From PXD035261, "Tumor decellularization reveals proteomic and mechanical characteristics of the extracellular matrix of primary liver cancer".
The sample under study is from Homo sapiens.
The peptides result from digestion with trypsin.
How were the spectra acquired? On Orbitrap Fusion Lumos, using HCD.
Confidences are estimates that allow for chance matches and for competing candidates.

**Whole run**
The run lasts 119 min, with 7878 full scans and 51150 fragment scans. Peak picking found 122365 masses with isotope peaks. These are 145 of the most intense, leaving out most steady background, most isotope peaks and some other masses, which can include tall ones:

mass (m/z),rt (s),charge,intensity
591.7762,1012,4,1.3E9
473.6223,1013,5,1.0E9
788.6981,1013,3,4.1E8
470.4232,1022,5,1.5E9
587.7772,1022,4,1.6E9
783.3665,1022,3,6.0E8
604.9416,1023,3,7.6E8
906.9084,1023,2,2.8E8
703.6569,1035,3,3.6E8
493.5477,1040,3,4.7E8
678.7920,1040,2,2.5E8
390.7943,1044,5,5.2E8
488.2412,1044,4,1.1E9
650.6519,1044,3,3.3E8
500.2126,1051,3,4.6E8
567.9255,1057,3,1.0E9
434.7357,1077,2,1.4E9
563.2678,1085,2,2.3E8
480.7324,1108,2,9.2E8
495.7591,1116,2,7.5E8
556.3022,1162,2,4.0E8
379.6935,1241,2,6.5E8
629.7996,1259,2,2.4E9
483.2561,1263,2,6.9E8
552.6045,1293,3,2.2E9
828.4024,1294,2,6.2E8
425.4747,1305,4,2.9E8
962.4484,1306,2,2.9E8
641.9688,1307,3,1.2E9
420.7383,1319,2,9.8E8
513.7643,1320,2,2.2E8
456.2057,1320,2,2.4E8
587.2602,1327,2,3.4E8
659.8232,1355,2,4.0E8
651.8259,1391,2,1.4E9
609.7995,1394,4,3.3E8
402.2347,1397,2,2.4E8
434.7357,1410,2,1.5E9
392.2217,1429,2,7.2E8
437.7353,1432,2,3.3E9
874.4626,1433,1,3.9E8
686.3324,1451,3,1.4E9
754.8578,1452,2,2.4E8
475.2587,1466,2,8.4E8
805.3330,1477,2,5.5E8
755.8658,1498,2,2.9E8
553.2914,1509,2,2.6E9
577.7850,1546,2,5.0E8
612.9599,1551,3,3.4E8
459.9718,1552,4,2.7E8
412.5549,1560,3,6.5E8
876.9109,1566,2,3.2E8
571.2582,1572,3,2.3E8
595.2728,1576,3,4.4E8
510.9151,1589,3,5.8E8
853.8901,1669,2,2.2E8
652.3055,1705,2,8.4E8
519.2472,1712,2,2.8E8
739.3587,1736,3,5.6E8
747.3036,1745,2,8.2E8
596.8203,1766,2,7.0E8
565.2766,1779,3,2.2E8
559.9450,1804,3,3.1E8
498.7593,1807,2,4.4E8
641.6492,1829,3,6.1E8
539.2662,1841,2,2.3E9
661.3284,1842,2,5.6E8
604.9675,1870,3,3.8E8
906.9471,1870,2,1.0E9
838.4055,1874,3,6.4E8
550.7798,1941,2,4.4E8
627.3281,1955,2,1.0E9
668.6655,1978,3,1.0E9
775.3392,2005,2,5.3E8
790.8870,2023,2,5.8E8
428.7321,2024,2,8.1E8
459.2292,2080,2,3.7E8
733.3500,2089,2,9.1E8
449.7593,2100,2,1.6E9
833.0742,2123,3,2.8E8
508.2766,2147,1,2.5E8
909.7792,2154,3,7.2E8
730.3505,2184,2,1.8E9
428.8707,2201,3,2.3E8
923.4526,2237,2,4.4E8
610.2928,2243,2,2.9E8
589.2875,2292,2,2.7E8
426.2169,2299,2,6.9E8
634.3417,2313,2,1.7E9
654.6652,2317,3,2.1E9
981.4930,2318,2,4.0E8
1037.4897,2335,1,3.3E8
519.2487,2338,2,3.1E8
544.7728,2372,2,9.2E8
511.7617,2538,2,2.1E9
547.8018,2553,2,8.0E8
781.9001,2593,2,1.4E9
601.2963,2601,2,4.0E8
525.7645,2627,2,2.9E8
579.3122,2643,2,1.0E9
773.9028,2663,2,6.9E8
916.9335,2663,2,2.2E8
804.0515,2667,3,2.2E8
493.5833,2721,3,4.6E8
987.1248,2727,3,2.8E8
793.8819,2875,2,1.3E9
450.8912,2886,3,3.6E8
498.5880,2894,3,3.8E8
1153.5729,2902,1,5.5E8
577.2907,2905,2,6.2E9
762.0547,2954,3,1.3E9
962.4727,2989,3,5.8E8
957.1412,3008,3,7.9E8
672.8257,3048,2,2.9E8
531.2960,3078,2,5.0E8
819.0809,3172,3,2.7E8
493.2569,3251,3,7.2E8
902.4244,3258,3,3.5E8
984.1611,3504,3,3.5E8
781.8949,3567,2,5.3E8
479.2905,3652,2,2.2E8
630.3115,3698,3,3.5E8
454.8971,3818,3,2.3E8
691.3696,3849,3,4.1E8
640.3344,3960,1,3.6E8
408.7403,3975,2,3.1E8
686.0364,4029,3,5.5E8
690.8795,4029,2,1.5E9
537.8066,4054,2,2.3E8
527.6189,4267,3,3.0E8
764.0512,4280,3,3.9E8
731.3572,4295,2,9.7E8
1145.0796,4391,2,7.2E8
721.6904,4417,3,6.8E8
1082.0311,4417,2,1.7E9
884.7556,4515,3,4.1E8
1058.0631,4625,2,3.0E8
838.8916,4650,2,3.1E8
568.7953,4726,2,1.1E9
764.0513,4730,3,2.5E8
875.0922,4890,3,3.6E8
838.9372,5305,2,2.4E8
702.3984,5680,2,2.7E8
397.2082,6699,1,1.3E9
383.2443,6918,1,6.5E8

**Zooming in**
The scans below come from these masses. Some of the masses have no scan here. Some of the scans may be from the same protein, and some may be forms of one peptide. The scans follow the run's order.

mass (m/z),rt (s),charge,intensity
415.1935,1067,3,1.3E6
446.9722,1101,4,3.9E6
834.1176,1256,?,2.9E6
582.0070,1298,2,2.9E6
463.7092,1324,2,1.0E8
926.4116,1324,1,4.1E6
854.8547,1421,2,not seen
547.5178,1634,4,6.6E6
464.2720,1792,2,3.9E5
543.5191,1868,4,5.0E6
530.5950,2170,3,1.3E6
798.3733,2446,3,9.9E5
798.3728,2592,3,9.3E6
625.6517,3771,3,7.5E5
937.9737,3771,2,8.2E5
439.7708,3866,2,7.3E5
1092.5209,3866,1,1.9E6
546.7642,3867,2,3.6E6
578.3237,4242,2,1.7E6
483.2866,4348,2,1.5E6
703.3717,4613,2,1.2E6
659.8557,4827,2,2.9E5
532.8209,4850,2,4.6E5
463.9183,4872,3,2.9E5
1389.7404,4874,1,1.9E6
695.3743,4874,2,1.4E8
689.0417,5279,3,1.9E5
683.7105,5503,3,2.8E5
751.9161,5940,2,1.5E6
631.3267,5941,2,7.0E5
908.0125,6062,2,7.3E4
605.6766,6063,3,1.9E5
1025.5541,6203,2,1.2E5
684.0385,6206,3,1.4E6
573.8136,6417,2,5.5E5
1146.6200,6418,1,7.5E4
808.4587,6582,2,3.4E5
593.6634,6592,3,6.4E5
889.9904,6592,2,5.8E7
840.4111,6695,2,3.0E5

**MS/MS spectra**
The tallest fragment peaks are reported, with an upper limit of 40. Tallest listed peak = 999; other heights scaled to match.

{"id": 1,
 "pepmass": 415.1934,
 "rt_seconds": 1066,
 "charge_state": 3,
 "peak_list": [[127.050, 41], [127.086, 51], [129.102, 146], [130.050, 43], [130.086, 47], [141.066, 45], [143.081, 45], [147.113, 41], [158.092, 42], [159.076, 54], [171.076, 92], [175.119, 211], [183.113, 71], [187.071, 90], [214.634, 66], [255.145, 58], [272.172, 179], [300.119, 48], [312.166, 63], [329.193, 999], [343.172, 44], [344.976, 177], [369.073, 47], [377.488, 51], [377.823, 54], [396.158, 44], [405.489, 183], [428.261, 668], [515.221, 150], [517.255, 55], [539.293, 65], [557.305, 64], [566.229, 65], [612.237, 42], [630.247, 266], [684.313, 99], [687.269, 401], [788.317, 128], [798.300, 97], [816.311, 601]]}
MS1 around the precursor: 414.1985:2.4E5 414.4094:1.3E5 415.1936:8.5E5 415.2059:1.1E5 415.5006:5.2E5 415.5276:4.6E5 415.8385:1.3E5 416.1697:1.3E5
Call: GERGDDGEVGPR
Conf.: very high
Explained peaks: 158.092 y1-NH3; 159.076 a2; 175.119 y1; 187.071 b2; 214.634 y4++; 255.145 y2-NH3; 272.172 y2; 312.166 y3-NH3; 329.193 y3; 343.172 b3; 428.261 y4; 515.221 b5; 539.293 y5-H2O; 557.305 y5; 612.237 b6-H2O; 630.247 b6; 687.269 b7; 788.317 a8; 798.300 b8-H2O; 816.311 b8

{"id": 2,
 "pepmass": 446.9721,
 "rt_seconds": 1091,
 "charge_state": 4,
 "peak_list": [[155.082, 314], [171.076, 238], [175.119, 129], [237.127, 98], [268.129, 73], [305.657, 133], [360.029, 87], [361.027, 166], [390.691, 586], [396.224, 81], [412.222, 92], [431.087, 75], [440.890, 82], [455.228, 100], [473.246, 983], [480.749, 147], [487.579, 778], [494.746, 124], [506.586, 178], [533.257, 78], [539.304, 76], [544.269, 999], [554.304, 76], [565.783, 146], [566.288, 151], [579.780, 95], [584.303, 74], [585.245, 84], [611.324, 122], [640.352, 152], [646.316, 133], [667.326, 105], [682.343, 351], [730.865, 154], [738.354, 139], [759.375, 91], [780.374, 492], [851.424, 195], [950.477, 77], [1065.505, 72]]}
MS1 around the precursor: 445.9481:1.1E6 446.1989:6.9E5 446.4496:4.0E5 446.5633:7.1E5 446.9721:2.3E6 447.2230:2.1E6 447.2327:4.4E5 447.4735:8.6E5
Call: GPP(ox)GPP(ox)GKDGLP(ox)GHP(ox)GQR
Conf.: moderate
Explained peaks: 155.082 b2; 171.076 int. P(ox)G; 175.119 y1; 237.127 y4++; 268.129 b3; 305.657 y5++; 390.691 y7++; 396.224 int. PP(ox)GK; 455.228 y13+++; 473.246 y4; 487.579 y14+++; 506.586 y15+++; 533.257 y10++; 544.269 y16+++; 579.780 b13-NH3++; 584.303 int. P(ox)GKDGL; 667.326 y6; 682.343 y13++; 730.865 y14++; 759.375 y15++; 780.374 y7; 950.477 y9; 1065.505 y10

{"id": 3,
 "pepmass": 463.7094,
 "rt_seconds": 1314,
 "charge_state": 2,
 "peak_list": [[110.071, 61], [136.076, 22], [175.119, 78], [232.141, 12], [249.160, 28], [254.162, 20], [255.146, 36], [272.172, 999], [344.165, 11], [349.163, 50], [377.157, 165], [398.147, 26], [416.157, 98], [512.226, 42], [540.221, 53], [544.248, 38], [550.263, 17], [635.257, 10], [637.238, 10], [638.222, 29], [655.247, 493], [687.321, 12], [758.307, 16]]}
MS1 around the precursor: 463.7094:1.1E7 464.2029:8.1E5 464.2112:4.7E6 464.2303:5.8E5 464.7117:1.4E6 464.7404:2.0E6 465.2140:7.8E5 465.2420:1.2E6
Call: (pyro)-QQHYDPR
Conf.: very high
Explained peaks: 110.071 immonium H; 136.076 immonium Y; 175.119 y1; 254.162 y2-H2O; 255.146 y2-NH3; 272.172 y2; 344.165 y5++; 349.163 a3; 377.157 b3; 416.157 int. HYD; 512.226 a4; 540.221 b4; 550.263 y4; 637.238 b5-H2O; 638.222 b5-NH3; 655.247 b5; 687.321 y5

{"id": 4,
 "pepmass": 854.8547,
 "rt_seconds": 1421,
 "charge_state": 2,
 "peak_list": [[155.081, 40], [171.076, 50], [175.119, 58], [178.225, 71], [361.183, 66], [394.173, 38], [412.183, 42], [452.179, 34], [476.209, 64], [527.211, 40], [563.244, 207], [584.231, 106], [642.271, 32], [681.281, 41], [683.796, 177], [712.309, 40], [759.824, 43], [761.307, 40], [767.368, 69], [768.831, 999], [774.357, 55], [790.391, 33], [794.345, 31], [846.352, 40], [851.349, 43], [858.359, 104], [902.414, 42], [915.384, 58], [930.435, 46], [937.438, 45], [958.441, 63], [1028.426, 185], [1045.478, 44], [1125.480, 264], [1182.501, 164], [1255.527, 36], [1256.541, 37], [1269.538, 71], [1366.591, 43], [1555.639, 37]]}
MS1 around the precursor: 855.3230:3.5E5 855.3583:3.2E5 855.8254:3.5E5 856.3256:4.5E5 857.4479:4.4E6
Call: GDP(ox)GPSGPP(ox)GPP(ox)GDDGER
Conf.: moderate
Explained peaks: 155.081 int. GP; 171.076 int. P(ox)G; 175.119 y1; 361.183 y3; 412.183 int. P(ox)GPSG; 476.209 y4; 527.211 b6; 563.244 y11++; 584.231 b7; 681.281 b8; 683.796 y14++; 712.309 y15++; 759.824 y16-H2O++; 761.307 y7; 768.831 y16++; 851.349 b10; 858.359 y8; 915.384 y9; 1028.426 y10; 1125.480 y11; 1182.501 y12; 1269.538 y13; 1366.591 y14

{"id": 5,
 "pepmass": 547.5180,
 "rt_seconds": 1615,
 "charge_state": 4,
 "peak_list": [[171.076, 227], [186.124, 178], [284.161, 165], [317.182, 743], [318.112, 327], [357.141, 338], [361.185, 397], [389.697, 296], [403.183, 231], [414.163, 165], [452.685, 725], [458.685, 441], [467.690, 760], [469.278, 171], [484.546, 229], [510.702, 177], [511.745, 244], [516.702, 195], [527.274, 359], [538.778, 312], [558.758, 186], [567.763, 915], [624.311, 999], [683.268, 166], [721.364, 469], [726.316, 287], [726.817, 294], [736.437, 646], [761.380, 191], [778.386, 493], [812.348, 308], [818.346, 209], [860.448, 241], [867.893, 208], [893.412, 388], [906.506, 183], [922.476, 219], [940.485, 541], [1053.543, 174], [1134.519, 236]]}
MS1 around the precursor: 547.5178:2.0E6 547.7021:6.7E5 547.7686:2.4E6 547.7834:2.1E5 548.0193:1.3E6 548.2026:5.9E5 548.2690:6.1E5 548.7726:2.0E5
Call: GP(ox)LGKPGLP(ox)GM(ox)P(ox)GADGPP(ox)GHP(ox)GK
Conf.: very low
Could also be: GPLGKP(ox)GLP(ox)GM(ox)P(ox)GADGPP(ox)GHP(ox)GK (very low)
The peaks do not settle the modification site.
Explained peaks (top candidate): 171.076 b2; 186.124 y2-H2O; 284.161 b3; 317.182 y3; 318.112 int. P(ox)GM(ox); 357.141 int. P(ox)GAD; 361.185 y7++; 389.697 y8++; 414.163 int. P(ox)GADG; 469.278 b5; 484.546 y15+++; 527.274 b11++; 558.758 y12-H2O++; 567.763 y12++; 624.311 y6; 721.364 y7; 726.316 y15++; 726.817 y15++ isotope; 736.437 b8; 778.386 y8; 893.412 y9; 906.506 b10; 1053.543 b11; 1134.519 y12

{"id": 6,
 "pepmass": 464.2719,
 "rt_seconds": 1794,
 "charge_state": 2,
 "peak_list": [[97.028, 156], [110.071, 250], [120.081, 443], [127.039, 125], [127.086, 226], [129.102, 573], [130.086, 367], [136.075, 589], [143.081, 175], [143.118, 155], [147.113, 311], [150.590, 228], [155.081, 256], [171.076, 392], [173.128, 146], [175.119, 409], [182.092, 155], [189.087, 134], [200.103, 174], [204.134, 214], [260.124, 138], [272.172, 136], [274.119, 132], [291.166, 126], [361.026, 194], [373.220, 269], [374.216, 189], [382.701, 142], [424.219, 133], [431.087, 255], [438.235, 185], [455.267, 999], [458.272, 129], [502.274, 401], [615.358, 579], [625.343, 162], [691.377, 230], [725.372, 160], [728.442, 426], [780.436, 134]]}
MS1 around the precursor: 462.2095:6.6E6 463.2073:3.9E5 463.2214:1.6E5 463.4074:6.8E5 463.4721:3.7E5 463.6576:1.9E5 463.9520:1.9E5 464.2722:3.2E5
Call: QAILQQAR
Conf.: very high
Explained peaks: 175.119 y1; 182.092 b2-H2O; 200.103 b2; 374.216 y3; 455.267 prec-H2O++; 502.274 y4; 615.358 y5; 728.442 y6

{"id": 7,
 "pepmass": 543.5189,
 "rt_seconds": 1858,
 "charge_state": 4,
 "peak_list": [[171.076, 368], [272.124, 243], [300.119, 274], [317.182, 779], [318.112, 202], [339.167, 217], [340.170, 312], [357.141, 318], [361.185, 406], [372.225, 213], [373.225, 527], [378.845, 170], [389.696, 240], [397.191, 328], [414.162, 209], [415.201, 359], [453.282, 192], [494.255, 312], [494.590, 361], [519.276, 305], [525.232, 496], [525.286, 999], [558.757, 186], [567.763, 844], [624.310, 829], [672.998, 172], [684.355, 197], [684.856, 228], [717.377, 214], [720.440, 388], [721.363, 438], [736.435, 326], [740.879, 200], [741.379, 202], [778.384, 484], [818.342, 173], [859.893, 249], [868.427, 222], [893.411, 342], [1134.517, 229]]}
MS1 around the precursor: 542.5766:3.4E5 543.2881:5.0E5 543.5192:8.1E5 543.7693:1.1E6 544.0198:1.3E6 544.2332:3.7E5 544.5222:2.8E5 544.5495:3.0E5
Call: GPLGKP(ox)GLP(ox)GMP(ox)GADGPP(ox)GHP(ox)GK
Conf.: very low
Could also be: GPLGKPGLP(ox)GM(ox)P(ox)GADGPP(ox)GHP(ox)GK (very low)
The peaks do not settle the modification site.
Explained peaks (top candidate): 171.076 int. P(ox)G; 317.182 y3; 357.141 int. P(ox)GAD; 361.185 y7++; 378.845 y12+++; 389.696 y8++; 414.162 int. P(ox)GADG; 415.201 int. LP(ox)GM; 453.282 b5; 519.276 b11++; 558.757 y12-H2O++; 567.763 y12++; 624.310 y6; 672.998 y21+++; 721.363 y7; 736.435 b8; 778.384 y8; 859.893 y18++; 893.411 y9; 1134.517 y12

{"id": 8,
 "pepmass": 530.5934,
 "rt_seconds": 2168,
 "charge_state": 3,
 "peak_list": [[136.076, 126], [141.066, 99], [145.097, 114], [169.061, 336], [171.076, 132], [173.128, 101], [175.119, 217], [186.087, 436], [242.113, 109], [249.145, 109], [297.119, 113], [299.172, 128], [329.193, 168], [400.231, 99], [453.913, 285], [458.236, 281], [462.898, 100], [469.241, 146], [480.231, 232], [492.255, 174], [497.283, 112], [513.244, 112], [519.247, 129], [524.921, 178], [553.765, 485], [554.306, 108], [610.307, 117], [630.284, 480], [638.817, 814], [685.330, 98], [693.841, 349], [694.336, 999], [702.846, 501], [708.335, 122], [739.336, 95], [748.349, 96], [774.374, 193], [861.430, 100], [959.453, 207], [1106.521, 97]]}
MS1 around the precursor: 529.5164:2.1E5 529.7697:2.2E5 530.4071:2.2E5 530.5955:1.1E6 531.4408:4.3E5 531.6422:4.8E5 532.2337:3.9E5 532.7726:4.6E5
Call: no confident match

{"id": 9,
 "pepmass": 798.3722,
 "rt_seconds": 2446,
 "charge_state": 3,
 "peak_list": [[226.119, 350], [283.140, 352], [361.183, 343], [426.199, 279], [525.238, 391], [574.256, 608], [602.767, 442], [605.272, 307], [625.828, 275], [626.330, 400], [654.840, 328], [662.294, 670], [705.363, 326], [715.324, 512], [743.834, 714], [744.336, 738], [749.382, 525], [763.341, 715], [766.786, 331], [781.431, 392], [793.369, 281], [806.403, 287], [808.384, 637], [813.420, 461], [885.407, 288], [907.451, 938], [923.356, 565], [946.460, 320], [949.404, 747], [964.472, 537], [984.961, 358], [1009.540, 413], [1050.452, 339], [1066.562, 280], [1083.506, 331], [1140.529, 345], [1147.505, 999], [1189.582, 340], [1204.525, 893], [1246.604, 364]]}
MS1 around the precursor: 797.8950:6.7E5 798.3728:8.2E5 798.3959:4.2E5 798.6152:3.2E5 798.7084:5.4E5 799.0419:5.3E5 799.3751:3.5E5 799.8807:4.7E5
Call: TGPP(ox)GP(ox)P(ox)GVVGPQGPTGETGPM(ox)GER
Conf.: low
Could also be: TGPP(ox)GP(ox)P(ox)GVVGPQGPTGETGP(ox)MGER (very low)
The peaks do not settle the modification site.
Explained peaks (top candidate): 226.119 int. PQ; 283.140 int. GPQ; 361.183 y3; 426.199 b5; 574.256 y11++; 602.767 y12++; 605.272 y5; 662.294 y6; 715.324 y14++; 743.834 y15++; 744.336 y15++ isotope; 763.341 y7; 793.369 y16++; 808.384 b9; 885.407 y9-CH4SO; 907.451 b10; 946.460 b11-H2O; 949.404 y9; 964.472 b11; 1050.452 y10; 1083.506 y11-CH4SO; 1140.529 y12-CH4SO; 1147.505 y11; 1189.582 b13; 1204.525 y12; 1246.604 b14

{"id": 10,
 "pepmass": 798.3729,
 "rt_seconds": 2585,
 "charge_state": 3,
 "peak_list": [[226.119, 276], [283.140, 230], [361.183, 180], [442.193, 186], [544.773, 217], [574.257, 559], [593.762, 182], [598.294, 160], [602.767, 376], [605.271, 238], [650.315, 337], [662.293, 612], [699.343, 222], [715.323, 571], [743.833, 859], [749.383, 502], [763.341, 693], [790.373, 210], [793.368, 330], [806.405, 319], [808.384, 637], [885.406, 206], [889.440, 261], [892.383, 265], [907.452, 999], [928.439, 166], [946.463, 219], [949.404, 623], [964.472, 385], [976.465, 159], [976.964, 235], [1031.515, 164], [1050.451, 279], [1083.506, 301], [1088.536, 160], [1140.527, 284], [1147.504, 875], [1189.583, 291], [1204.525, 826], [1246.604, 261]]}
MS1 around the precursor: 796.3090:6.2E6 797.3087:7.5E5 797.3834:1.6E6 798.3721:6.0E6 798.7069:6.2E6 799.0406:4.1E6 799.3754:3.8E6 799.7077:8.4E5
Call: TGP(ox)P(ox)GPP(ox)GVVGPQGPTGETGPM(ox)GER
Conf.: low
Could also be: TGP(ox)P(ox)GPP(ox)GVVGPQGPTGETGP(ox)MGER (very low)
The peaks do not settle the modification site.
Explained peaks (top candidate): 226.119 int. PQ; 283.140 int. GPQ; 361.183 y3; 442.193 b5; 574.257 y11++; 593.762 y12-H2O++; 598.294 y6-CH4SO; 602.767 y12++; 605.271 y5; 662.293 y6; 699.343 y7-CH4SO; 715.323 y14++; 743.833 y15++; 763.341 y7; 790.373 b9-H2O; 793.368 y16++; 808.384 b9; 885.406 y9-CH4SO; 889.440 b10-H2O; 892.383 y8; 907.452 b10; 946.463 b11-H2O; 949.404 y9; 964.472 b11; 976.465 y20++; 976.964 y20++ isotope; 1050.451 y10; 1083.506 y11-CH4SO; 1140.527 y12-CH4SO; 1147.504 y11; 1189.583 b13; 1204.525 y12; 1246.604 b14

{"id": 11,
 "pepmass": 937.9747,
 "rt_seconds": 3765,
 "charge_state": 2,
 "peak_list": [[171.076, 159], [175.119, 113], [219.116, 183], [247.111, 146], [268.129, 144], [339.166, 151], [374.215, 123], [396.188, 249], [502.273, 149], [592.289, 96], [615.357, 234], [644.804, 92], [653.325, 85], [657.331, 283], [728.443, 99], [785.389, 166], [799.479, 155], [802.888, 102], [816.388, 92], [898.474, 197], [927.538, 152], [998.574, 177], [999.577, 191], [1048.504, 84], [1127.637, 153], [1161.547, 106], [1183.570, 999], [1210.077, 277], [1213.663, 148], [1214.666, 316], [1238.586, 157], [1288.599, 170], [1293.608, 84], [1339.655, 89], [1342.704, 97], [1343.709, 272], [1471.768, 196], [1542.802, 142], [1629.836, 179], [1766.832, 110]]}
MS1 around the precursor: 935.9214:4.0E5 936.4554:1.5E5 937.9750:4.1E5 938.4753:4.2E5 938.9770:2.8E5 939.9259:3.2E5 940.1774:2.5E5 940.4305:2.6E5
Against scan 6, the neutral mass is about 947.41 Da heavier. Shared peaks include that scan's y1, y3, y4, y5 and y6.
Call: M(ox)VSAQESQAQAILQQAR
Conf.: very high
Explained peaks: 175.119 y1; 219.116 a2; 247.111 b2; 374.215 y3; 502.273 y4; 615.357 y5; 728.443 y6; 799.479 y7; 927.538 y8; 998.574 y9; 999.577 y9 isotope; 1213.663 y11; 1342.704 y12

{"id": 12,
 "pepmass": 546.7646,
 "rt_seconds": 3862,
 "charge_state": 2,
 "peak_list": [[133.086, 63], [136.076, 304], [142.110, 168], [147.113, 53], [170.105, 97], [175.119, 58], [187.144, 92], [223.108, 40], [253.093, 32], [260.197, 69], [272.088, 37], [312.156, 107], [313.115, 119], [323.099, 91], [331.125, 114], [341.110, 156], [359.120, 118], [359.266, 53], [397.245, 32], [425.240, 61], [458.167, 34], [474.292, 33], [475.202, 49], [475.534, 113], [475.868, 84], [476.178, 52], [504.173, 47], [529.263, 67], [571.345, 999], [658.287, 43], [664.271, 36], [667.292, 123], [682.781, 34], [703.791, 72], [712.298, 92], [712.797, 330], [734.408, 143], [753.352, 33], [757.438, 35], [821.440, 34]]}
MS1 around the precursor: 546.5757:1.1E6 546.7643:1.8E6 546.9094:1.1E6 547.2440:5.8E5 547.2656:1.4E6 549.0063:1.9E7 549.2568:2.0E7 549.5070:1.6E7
Call: ENDYPDVLK
Conf.: very high
Explained peaks: 136.076 immonium Y; 147.113 y1; 260.197 y2; 312.156 int. PDV; 331.125 a3; 341.110 b3-H2O; 359.120 b3; 359.266 y3; 425.240 int. PDVL; 474.292 y4; 504.173 b4-H2O; 571.345 y5; 734.408 y6

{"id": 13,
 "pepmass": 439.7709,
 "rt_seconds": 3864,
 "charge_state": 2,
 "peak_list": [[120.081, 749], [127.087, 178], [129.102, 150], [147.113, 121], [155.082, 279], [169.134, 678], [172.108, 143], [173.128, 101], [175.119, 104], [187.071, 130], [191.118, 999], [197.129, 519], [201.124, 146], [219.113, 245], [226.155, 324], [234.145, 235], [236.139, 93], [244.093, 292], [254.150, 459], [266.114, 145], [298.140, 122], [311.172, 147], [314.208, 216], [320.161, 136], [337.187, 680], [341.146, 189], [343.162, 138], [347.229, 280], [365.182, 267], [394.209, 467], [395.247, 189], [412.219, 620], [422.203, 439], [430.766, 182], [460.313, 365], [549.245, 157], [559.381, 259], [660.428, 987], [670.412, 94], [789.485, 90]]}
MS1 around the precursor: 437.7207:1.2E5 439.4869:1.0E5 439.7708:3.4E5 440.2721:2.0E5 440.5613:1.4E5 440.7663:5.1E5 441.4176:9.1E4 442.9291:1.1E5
Call: AFTVILSK
Conf.: very high
Explained peaks: 120.081 immonium F; 129.102 y1-H2O; 147.113 y1; 191.118 a2; 219.113 b2; 234.145 y2; 314.208 int. TVI; 320.161 b3; 347.229 y3; 395.247 y7-H2O++; 430.766 prec-H2O++; 460.313 y4; 559.381 y5; 660.428 y6; 789.485 y7-H2O

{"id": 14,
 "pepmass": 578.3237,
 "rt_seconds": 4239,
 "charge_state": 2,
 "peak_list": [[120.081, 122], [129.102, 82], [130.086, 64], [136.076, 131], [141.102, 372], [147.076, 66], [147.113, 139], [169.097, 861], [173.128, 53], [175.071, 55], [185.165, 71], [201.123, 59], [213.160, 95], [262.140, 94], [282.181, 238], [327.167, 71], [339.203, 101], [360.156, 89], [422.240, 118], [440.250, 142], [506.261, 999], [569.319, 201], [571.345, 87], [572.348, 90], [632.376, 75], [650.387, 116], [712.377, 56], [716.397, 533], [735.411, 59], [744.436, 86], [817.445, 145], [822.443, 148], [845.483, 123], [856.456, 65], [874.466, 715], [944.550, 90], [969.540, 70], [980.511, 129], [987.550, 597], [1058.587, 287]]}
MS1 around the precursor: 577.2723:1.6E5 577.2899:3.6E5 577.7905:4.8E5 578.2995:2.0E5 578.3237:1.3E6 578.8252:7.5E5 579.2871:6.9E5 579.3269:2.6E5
Call: PAIGTPIPFDK
Conf.: very high
Explained peaks: 120.081 immonium F; 129.102 y1-H2O; 130.086 y1-NH3; 141.102 a2; 147.113 y1; 169.097 b2; 262.140 y2; 282.181 b3; 339.203 b4; 360.156 int. PFD; 422.240 b5-H2O; 440.250 b5; 506.261 y4; 569.319 prec-H2O++; 632.376 b7-H2O; 650.387 b7; 716.397 y6; 817.445 y7; 856.456 y8-H2O; 874.466 y8; 969.540 y9-H2O; 987.550 y9; 1058.587 y10

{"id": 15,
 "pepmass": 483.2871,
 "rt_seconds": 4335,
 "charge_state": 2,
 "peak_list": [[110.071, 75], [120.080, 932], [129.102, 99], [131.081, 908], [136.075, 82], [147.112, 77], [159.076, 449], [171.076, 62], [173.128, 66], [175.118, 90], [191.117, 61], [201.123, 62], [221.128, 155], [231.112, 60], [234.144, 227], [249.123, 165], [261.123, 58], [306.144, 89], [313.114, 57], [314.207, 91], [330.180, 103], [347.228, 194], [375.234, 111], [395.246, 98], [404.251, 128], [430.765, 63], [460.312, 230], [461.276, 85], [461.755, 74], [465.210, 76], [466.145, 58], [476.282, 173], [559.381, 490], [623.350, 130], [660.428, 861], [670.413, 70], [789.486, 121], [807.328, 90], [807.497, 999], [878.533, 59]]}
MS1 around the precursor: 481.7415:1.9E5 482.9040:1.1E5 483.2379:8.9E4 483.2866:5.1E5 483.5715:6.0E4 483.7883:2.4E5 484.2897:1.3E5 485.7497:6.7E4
Relative to scan 13, the neutral mass is about 87.03 Da heavier. Recurring here: scan 13's y1, y2, y3, y4, y5 and y6. Moved by the same mass: scan 13's b2 to 306.144 (b3 here).
Call: SAFTVILSK
Conf.: very high
Explained peaks: 120.080 immonium F; 129.102 y1-H2O; 131.081 a2; 147.112 y1; 159.076 b2; 173.128 int. TV-CO; 201.123 int. TV; 221.128 int. FT-CO; 231.112 int. FT-H2O; 234.144 y2; 249.123 int. FT; 306.144 b3; 314.207 int. TVI; 347.228 y3; 395.246 y7-H2O++; 404.251 y7++; 430.765 y8-H2O++; 460.312 y4; 461.276 int. FTVI; 559.381 y5; 660.428 y6; 789.486 y7-H2O; 807.497 y7; 878.533 y8

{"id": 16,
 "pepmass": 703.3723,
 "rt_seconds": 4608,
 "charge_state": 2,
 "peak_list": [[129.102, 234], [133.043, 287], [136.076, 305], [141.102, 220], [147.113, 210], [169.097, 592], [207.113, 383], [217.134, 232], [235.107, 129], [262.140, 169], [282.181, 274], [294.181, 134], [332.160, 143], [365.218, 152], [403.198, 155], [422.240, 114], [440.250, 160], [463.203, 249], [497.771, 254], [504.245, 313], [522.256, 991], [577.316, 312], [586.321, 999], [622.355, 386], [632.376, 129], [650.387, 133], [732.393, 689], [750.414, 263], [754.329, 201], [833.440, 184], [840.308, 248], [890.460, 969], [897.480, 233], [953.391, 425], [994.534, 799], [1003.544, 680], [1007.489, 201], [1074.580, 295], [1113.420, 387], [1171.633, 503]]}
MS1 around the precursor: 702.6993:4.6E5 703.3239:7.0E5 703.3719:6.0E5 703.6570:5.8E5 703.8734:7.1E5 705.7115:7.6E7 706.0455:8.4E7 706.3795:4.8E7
Call: AYPAIGTPIP(ox)FDK
Conf.: moderate
Explained peaks: 129.102 y1-H2O; 136.076 immonium Y; 141.102 int. PA-CO; 147.113 y1; 169.097 int. PA; 207.113 a2; 235.107 b2; 262.140 y2; 282.181 int. PAI; 332.160 b3; 403.198 b4; 440.250 int. PAIGT; 504.245 y4-H2O; 522.256 y4; 577.316 y11-H2O++; 586.321 y11++; 732.393 y6; 833.440 y7; 890.460 y8; 1003.544 y9; 1074.580 y10; 1171.633 y11

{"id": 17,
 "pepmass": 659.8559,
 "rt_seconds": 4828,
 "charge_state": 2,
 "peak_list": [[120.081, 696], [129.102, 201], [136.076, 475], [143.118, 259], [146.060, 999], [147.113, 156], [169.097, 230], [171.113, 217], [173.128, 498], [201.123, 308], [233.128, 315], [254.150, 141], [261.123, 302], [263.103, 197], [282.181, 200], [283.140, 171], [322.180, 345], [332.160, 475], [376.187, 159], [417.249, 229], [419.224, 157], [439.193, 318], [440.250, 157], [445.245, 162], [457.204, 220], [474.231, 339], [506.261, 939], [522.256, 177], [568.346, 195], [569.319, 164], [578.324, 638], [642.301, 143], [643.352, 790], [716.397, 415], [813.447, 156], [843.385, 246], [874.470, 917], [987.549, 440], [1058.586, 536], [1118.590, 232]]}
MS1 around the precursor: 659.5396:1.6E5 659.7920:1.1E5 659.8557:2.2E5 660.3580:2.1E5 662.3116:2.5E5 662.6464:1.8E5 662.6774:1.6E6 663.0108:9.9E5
Compared with scan 14, the neutral mass is about 163.06 Da heavier. Shared peaks include that scan's y1, y4, y6, y8, y9 and y10. Moved by the same mass: that scan's b2 to 332.160 (b3 here), b3 to 445.245 (b4 here), b7 to 813.447 (b8 here).
Call: YPAIGTPIPFDK
Conf.: very high
Explained peaks: 120.081 immonium F; 129.102 y1-H2O; 136.076 immonium Y; 143.118 int. IG-CO; 147.113 y1; 169.097 int. PA; 171.113 int. IG; 233.128 a2; 261.123 b2; 263.103 int. FD; 282.181 int. PAI; 332.160 b3; 417.249 a4; 440.250 int. PAIGT; 445.245 b4; 506.261 y4; 569.319 y11-H2O++; 578.324 y11++; 716.397 y6; 813.447 b8; 874.470 y8; 987.549 y9; 1058.586 y10

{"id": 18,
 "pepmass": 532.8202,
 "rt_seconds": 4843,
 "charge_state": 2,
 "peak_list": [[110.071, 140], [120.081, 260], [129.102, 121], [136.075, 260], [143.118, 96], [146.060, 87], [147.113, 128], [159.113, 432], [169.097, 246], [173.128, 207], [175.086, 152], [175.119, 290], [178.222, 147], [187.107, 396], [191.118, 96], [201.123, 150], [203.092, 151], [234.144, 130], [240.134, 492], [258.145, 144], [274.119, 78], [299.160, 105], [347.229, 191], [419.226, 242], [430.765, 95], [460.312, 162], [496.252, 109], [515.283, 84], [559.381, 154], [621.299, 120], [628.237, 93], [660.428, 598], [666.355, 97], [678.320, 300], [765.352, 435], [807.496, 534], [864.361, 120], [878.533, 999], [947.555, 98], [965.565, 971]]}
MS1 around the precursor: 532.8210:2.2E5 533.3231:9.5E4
Against scan 15, the neutral mass is about 99.07 Da heavier. Shared peaks include that scan's y1, y2, y3, y4, y5, y6, y7 and y8. Shifted by that mass: scan 15's b2 to 258.145 (b3 here).
Call: VSAFTVILSK
Conf.: very high
Explained peaks: 120.081 immonium F; 129.102 y1-H2O; 147.113 y1; 159.113 a2; 169.097 b2-H2O; 173.128 int. TV-CO; 187.107 b2; 201.123 int. TV; 234.144 y2; 240.134 b3-H2O; 258.145 b3; 347.229 y3; 419.226 int. AFTV; 430.765 y8-H2O++; 460.312 y4; 559.381 y5; 660.428 y6; 807.496 y7; 878.533 y8; 947.555 y9-H2O; 965.565 y9

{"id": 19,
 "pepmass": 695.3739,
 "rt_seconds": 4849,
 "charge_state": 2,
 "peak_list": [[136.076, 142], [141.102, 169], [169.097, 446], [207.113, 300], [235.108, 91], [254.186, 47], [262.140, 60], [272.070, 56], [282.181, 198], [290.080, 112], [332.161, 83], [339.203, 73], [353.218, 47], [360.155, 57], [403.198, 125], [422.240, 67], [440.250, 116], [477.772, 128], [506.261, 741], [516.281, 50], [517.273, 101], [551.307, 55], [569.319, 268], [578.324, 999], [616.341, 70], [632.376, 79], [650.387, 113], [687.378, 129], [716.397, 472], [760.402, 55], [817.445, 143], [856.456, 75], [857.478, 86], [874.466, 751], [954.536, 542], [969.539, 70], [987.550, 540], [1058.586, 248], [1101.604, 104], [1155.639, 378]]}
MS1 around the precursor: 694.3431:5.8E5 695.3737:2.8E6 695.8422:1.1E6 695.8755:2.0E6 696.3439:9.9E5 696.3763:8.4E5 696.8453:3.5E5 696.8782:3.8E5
Against scan 17, this peptide measures about 71.04 Da heavier. Shared peaks include that scan's y4, y6, y8, y9, y10 and y11++. Shifted by that mass: that scan's b2 to 332.161 (b3 here), b3 to 403.198 (b4 here), b4 to 516.281 (b5 here).
Call: AYPAIGTPIPFDK
Conf.: very high
Explained peaks: 136.076 immonium Y; 141.102 int. PA-CO; 169.097 int. PA; 207.113 a2; 235.108 b2; 262.140 y2; 282.181 int. PAI; 332.161 b3; 339.203 int. PAIG; 360.155 int. PFD; 403.198 b4; 440.250 int. PAIGT; 506.261 y4; 516.281 b5; 569.319 y11-H2O++; 578.324 y11++; 716.397 y6; 817.445 y7; 856.456 y8-H2O; 874.466 y8; 969.539 y9-H2O; 987.550 y9; 1058.586 y10; 1155.639 y11

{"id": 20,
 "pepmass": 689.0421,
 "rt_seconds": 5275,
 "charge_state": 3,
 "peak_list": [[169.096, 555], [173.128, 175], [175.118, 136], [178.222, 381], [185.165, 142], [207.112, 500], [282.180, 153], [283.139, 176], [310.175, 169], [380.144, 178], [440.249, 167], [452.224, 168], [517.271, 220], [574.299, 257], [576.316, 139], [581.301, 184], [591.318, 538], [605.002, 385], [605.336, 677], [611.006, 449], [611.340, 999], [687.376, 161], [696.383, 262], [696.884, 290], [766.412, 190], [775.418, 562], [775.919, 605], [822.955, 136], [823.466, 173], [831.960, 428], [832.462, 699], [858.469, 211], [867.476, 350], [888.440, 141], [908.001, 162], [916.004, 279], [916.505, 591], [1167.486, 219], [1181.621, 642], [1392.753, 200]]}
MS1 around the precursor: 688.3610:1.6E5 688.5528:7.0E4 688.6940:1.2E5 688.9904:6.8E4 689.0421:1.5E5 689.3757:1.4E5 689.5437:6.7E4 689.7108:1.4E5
Call: unassigned

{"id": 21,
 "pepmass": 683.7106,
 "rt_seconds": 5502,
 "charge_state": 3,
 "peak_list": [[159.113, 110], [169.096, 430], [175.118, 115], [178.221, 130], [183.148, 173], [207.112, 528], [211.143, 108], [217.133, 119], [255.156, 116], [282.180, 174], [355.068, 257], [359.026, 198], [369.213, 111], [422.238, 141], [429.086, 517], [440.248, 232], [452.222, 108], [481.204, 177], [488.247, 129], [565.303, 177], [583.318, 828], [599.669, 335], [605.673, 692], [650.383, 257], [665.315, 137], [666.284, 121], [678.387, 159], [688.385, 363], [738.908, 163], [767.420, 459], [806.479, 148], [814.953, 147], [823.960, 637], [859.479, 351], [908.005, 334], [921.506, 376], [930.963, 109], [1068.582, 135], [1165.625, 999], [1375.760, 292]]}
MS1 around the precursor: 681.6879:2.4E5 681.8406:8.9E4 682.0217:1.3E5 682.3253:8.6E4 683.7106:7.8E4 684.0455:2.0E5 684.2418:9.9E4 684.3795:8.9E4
Compared with scan 19, this peptide measures about 659.38 Da heavier. Moved by the same mass, divided by the ion's charge: scan 19's y2 to 921.506 (y7 here), y4 to 1165.625 (y9 here), y6 to 1375.760 (y11 here), y11++ to 908.005 (y16++ here).
Call: AYPAIGTPIPFDKILYNR
Conf.: very high
Explained peaks: 169.096 int. PA; 175.118 y1; 183.148 int. PI-CO; 207.112 a2; 211.143 int. PI; 282.180 int. PAI; 369.213 int. IGTP; 440.248 int. PAIGT; 452.222 y3; 488.247 int. PFDK; 565.303 y4; 583.318 y9++; 605.673 y16+++; 678.387 y5; 688.385 y11++; 738.908 y12++; 767.420 y13++; 806.479 y6; 814.953 y14-H2O++; 823.960 y14++; 859.479 y15++; 908.005 y16++; 921.506 y7; 1068.582 y8; 1165.625 y9; 1375.760 y11

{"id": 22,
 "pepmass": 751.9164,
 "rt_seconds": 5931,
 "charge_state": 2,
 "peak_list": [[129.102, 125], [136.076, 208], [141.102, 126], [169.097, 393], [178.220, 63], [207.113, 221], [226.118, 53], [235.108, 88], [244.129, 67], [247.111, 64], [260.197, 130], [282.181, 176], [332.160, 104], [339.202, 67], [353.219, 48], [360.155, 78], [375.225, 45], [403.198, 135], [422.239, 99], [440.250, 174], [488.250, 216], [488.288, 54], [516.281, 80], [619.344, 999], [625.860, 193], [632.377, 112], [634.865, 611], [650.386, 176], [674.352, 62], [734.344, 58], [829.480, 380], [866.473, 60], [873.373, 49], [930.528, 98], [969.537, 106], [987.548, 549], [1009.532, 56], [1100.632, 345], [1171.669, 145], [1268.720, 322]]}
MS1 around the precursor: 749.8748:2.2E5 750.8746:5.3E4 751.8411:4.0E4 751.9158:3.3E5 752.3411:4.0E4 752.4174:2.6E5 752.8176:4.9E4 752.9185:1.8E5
Compared with scan 19, the neutral mass is about 113.08 Da heavier. Recurring here: that scan's b2, b3, b4 and b5. Moved by the same mass: scan 19's y2 to 375.225 (y3 here), y4 to 619.344 (y5 here), y6 to 829.480 (y7 here), y7 to 930.528 (y8 here), y8 to 987.548 (y9 here).
Call: AYPAIGTPIPFDKI
Conf.: very high
Explained peaks: 136.076 immonium Y; 141.102 int. PA-CO; 169.097 int. PA; 207.113 a2; 235.108 b2; 244.129 int. DK; 260.197 y2; 282.181 int. PAI; 332.160 b3; 339.202 int. PAIG; 360.155 int. PFD; 375.225 y3; 403.198 b4; 440.250 int. PAIGT; 488.250 int. PFDK; 488.288 a5; 516.281 b5; 619.344 y5; 625.860 y12-H2O++; 634.865 y12++; 674.352 b7; 829.480 y7; 866.473 b9-H2O; 930.528 y8; 969.537 y9-H2O; 987.548 y9; 1100.632 y10; 1171.669 y11; 1268.720 y12

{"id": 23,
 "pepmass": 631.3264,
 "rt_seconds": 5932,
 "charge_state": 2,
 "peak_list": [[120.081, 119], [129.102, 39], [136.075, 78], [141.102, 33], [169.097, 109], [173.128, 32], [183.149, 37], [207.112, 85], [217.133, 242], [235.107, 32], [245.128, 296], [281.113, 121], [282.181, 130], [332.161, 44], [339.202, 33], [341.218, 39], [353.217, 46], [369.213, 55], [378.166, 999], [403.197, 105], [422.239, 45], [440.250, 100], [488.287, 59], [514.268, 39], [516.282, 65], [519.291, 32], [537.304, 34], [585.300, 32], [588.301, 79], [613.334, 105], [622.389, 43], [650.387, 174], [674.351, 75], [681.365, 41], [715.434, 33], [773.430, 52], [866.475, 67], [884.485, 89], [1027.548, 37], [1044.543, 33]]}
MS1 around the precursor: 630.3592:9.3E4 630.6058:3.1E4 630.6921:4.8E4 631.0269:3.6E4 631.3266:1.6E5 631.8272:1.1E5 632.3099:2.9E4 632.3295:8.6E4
Relative to scan 19, this peptide measures about 128.10 Da lighter. The peaks in common include that scan's b2, b3, b4 and b5. Shifted by that mass: that scan's y4 to 378.166 (y3 here), y6 to 588.301 (y5 here), y11 to 1027.548 (y10 here).
Call: AYPAIGTPIPFD
Conf.: very high
Explained peaks: 120.081 immonium F; 136.075 immonium Y; 141.102 int. PA-CO; 169.097 int. PA; 207.112 a2; 217.133 int. PF-CO; 235.107 b2; 245.128 int. PF; 281.113 y2; 282.181 int. PAI; 332.161 b3; 339.202 int. PAIG; 369.213 int. IGTP; 378.166 y3; 403.197 b4; 440.250 int. PAIGT; 488.287 a5; 516.282 b5; 537.304 int. PAIGTP; 588.301 y5; 674.351 b7; 866.475 b9-H2O; 884.485 b9; 1027.548 y10

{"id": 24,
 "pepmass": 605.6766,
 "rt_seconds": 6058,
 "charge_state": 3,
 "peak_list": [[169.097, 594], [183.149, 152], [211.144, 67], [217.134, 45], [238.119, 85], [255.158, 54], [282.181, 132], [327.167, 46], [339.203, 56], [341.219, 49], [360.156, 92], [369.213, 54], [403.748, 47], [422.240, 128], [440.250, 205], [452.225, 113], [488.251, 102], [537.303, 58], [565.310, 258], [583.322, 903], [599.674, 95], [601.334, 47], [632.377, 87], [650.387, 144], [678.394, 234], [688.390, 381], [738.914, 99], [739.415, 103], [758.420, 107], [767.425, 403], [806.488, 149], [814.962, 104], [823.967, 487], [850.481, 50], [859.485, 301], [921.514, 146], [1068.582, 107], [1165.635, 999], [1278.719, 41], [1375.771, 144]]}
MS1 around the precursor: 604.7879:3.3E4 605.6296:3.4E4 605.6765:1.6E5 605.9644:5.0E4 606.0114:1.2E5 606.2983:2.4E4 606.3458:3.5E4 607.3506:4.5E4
Against scan 21, this peptide measures about 234.10 Da lighter. Recurring here: scan 21's y9, y9++, y11, y11++, y12++, y13++, y14++ and y15++.
Call: PAIGTPIPFDKILYNR
Conf.: very high
Explained peaks: 169.097 b2; 183.149 int. PI-CO; 211.144 int. PI; 282.181 b3; 339.203 b4; 360.156 int. PFD; 369.213 int. IGTP; 403.748 y6++; 422.240 b5-H2O; 440.250 b5; 452.225 y3; 488.251 int. PFDK; 537.303 b6; 565.310 y4; 583.322 y9++; 599.674 prec-H2O+++; 601.334 int. PFDKI; 632.377 b7-H2O; 650.387 b7; 678.394 y5; 688.390 y11++; 738.914 y12++; 739.415 y12++ isotope; 758.420 y13-H2O++; 767.425 y13++; 806.488 y6; 814.962 y14-H2O++; 823.967 y14++; 850.481 y15-H2O++; 859.485 y15++; 921.514 y7; 1068.582 y8; 1165.635 y9; 1278.719 y10; 1375.771 y11

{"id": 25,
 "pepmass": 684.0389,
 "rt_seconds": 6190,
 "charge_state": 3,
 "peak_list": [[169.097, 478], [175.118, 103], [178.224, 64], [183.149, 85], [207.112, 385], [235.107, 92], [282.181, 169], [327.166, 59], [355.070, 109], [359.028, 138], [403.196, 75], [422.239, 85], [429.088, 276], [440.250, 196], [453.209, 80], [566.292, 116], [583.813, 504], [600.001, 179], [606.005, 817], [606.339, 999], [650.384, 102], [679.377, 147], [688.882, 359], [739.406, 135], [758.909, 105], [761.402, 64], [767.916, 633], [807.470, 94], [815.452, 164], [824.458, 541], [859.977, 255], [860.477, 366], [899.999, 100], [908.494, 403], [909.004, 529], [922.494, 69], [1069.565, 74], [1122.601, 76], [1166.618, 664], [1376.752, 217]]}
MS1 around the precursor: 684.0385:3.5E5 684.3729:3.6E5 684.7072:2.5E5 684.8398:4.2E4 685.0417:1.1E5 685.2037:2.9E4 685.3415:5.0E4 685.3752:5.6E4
Compared with scan 21, this peptide measures about 0.98 Da heavier. The peaks in common include scan 21's y1. Shifted by that mass: that scan's y3 to 453.209, y4 to 566.292, y5 to 679.377, y6 to 807.470, y7 to 922.494.
Call: AYPAIGTPIPFDKILYN(deam)R
Conf.: high
Explained peaks: 169.097 int. PA; 175.118 y1; 207.112 a2; 235.107 b2; 282.181 int. PAI; 403.196 b4; 440.250 int. PAIGT; 453.209 y3; 566.292 y4; 583.813 y9++; 606.005 y16+++; 606.339 y16+++ isotope; 679.377 y5; 688.882 y11++; 739.406 y12++; 758.909 y13-H2O++; 767.916 y13++; 807.470 y6; 815.452 y14-H2O++; 824.458 y14++; 859.977 y15++; 860.477 y15++ isotope; 908.494 y16++; 922.494 y7; 1069.565 y8; 1166.618 y9; 1376.752 y11

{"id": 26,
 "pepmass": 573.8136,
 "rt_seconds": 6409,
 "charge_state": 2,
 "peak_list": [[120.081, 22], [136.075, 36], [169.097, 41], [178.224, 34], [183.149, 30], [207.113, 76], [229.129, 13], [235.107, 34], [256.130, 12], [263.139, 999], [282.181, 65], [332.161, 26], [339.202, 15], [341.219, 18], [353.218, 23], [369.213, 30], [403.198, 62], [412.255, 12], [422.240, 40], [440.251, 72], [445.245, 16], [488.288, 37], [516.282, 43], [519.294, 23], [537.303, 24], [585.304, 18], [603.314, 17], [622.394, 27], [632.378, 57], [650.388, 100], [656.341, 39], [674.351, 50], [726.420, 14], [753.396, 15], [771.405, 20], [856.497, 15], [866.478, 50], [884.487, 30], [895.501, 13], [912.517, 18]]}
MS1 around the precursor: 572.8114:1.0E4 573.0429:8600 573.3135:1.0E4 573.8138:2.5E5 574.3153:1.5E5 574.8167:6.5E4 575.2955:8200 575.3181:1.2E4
Compared with scan 23, the neutral mass is about 115.03 Da lighter. Shared peaks include scan 23's b2, b3, b4, b5, b7 and b9. Moved by the same mass: that scan's y3 to 263.139 (y2 here), y10 to 912.517 (y9 here).
Call: AYPAIGTPIPF
Conf.: very high
Explained peaks: 120.081 immonium F; 136.075 immonium Y; 169.097 int. PA; 207.113 a2; 235.107 b2; 256.130 int. GTP; 263.139 y2; 282.181 int. PAI; 332.161 b3; 339.202 int. PAIG; 369.213 int. IGTP; 403.198 b4; 440.251 int. PAIGT; 445.245 int. YPAI; 488.288 a5; 516.282 b5; 537.303 int. PAIGTP; 656.341 b7-H2O; 674.351 b7; 726.420 y7-H2O; 753.396 b8-H2O; 771.405 b8; 856.497 a9; 866.478 b9-H2O; 884.487 b9; 912.517 y9

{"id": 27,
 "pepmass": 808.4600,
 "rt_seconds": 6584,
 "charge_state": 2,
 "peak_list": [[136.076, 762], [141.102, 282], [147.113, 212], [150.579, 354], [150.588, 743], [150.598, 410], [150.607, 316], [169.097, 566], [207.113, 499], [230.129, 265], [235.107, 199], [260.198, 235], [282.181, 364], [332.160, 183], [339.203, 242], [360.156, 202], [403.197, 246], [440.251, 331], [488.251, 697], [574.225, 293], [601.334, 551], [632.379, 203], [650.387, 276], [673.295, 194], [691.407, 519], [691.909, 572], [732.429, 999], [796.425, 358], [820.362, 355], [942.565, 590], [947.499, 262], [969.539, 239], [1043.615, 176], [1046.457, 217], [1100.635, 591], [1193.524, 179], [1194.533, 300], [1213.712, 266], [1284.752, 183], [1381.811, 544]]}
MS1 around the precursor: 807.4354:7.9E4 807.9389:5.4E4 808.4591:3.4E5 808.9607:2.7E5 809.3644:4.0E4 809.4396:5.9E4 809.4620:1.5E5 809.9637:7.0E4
Compared with scan 22, the neutral mass is about 113.09 Da heavier. Recurring here: scan 22's b2, b3 and b4. Moved by the same mass: that scan's y5 to 732.429 (y6 here), y7 to 942.565 (y8 here), y8 to 1043.615 (y9 here), y9 to 1100.635 (y10 here), y10 to 1213.712 (y11 here).
Call: AYPAIGTPIPFDKIL
Conf.: very high
Explained peaks: 136.076 immonium Y; 207.113 a2; 235.107 b2; 282.181 int. PAI; 332.160 b3; 339.203 int. PAIG; 360.156 int. PFD; 403.197 b4; 440.251 int. PAIGT; 488.251 int. PFDK; 601.334 int. PFDKI; 691.407 y13++; 691.909 y13++ isotope; 732.429 y6; 942.565 y8; 1043.615 y9; 1100.635 y10; 1213.712 y11; 1284.752 y12; 1381.811 y13

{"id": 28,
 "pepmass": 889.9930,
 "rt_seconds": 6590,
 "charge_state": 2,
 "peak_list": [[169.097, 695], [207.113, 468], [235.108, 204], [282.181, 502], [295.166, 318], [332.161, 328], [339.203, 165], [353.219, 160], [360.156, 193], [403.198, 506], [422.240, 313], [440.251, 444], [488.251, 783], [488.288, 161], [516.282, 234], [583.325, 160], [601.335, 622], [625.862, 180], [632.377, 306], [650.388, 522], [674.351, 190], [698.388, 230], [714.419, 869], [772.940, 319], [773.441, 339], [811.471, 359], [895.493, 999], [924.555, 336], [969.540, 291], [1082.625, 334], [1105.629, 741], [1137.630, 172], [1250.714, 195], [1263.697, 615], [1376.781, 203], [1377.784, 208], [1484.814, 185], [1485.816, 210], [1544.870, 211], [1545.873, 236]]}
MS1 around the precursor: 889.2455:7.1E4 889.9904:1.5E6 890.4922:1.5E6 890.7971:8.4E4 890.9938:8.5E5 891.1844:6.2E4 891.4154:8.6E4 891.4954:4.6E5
Against scan 27, this peptide measures about 163.07 Da heavier. The peaks in common include scan 27's b2, b3 and b4. Shifted by that mass: scan 27's y6 to 895.493 (y7 here), y8 to 1105.629 (y9 here), y10 to 1263.697 (y11 here), y11 to 1376.781 (y12 here), y13 to 1544.870 (y14 here).
Call: AYPAIGTPIPFDKILY
Conf.: high
Explained peaks: 207.113 a2; 235.108 b2; 282.181 int. PAI; 295.166 y2; 332.161 b3; 339.203 int. PAIG; 360.156 int. PFD; 403.198 b4; 440.251 int. PAIGT; 488.251 int. PFDK; 488.288 a5; 516.282 b5; 601.335 int. PFDKI; 674.351 b7; 698.388 int. PIPFDK; 714.419 int. PFDKIL; 772.940 y14++; 773.441 y14++ isotope; 895.493 y7; 1105.629 y9; 1263.697 y11; 1376.781 y12; 1377.784 y12 isotope; 1484.814 b14; 1485.816 b14 isotope; 1544.870 y14; 1545.873 y14 isotope

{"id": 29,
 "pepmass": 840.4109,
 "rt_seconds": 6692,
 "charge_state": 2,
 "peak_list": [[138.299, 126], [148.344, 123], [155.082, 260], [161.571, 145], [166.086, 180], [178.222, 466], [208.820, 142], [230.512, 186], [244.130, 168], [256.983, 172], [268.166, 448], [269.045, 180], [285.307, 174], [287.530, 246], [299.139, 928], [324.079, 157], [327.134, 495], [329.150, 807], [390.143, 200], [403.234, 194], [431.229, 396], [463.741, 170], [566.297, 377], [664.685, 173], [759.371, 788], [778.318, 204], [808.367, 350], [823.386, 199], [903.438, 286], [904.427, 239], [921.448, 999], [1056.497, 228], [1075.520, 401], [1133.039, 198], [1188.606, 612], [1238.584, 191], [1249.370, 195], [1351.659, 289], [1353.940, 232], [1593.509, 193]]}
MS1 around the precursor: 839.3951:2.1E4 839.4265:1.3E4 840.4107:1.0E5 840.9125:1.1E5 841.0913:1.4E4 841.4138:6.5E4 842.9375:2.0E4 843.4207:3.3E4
Call: TGIFTC(cam)QIPGIYYF
Conf.: high
Explained peaks: 166.086 y1; 268.166 int. IPG; 329.150 y2; 390.143 int. TC(cam)Q; 431.229 int. PGIY; 759.371 y6; 808.367 b7; 903.438 b8-H2O; 904.427 b8-NH3; 921.448 b8; 1075.520 b10; 1188.606 b11; 1351.659 b12

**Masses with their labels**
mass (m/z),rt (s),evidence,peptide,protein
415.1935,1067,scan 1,GERGDDGEVGPR,COL5A1
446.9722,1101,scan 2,GPP(ox)GPP(ox)GKDGLP(ox)GHP(ox)GQR (uncertain),"COL5A1 (or a close relative), if the peptide is right"
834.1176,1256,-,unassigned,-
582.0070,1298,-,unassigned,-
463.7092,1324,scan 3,(pyro)-QQHYDPR,COL10A1
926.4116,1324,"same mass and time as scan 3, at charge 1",(pyro)-QQHYDPR,COL10A1
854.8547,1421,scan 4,GDP(ox)GPSGPP(ox)GPP(ox)GDDGER (uncertain),"COL5A1, if the peptide is right"
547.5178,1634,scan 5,GP(ox)LGKPGLP(ox)GM(ox)P(ox)GADGPP(ox)GHP(ox)GK (only a guess),"COL5A1, if the peptide is right"
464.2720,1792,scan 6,QAILQQAR,COL5A1 (or a close relative)
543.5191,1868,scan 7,GPLGKP(ox)GLP(ox)GMP(ox)GADGPP(ox)GHP(ox)GK (only a guess),"COL5A1, if the peptide is right"
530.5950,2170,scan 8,unassigned,-
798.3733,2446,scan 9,TGPP(ox)GP(ox)P(ox)GVVGPQGPTGETGPM(ox)GER (only a guess),"COL5A1, if the peptide is right"
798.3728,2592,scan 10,TGP(ox)P(ox)GPP(ox)GVVGPQGPTGETGPM(ox)GER (only a guess),"COL5A1, if the peptide is right"
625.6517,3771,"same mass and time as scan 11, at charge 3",M(ox)VSAQESQAQAILQQAR,COL5A1
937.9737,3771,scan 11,M(ox)VSAQESQAQAILQQAR,COL5A1
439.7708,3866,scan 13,AFTVILSK,COL10A1
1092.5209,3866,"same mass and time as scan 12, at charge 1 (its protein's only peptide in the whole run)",ENDYPDVLK,DIAPH1 (rests on one peptide)
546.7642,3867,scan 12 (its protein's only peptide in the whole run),ENDYPDVLK,DIAPH1 (rests on one peptide)
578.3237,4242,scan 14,PAIGTPIPFDK,COL10A1
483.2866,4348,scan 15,SAFTVILSK,COL10A1
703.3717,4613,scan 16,AYPAIGTPIP(ox)FDK (uncertain),"COL10A1, if the peptide is right"
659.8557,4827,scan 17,YPAIGTPIPFDK,COL10A1
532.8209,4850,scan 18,VSAFTVILSK,COL10A1
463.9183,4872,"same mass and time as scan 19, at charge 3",AYPAIGTPIPFDK,COL10A1
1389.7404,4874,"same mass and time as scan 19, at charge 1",AYPAIGTPIPFDK,COL10A1
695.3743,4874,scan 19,AYPAIGTPIPFDK,COL10A1
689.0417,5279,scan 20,unassigned,-
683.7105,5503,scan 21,AYPAIGTPIPFDKILYNR,COL10A1
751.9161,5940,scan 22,AYPAIGTPIPFDKI,COL10A1
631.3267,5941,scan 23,AYPAIGTPIPFD,COL10A1
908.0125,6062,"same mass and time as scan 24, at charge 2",PAIGTPIPFDKILYNR,COL10A1
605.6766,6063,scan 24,PAIGTPIPFDKILYNR,COL10A1
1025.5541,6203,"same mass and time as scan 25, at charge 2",AYPAIGTPIPFDKILYN(deam)R,COL10A1
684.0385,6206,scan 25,AYPAIGTPIPFDKILYN(deam)R,COL10A1
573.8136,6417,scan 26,AYPAIGTPIPF,COL10A1
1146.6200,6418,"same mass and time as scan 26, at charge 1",AYPAIGTPIPF,COL10A1
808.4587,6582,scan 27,AYPAIGTPIPFDKIL,COL10A1
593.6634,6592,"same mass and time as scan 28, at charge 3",AYPAIGTPIPFDKILY,COL10A1
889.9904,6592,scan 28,AYPAIGTPIPFDKILY,COL10A1
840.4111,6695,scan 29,TGIFTC(cam)QIPGIYYF,COL10A1

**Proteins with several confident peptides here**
- Scans 1, 6 and 11: 3 peptides of Collagen alpha-1(V) chain (COL5A1, P20908). These scans cover residues 538-554 and 661-672 of its 1838 residues. 1 of the peptides could also come from a close relative. Scans 2, 4, 5, 7, 9 and 10 may belong here too.
- Scans 3, 13, 14, 15, 17, 18, 19, 21, 22, 23, 24, 25, 26, 27, 28 and 29: 15 peptides of Collagen alpha-1(X) chain (COL10A1, Q03692). These scans cover residues 551-599 of its 680 residues. Scan 16 may belong here too.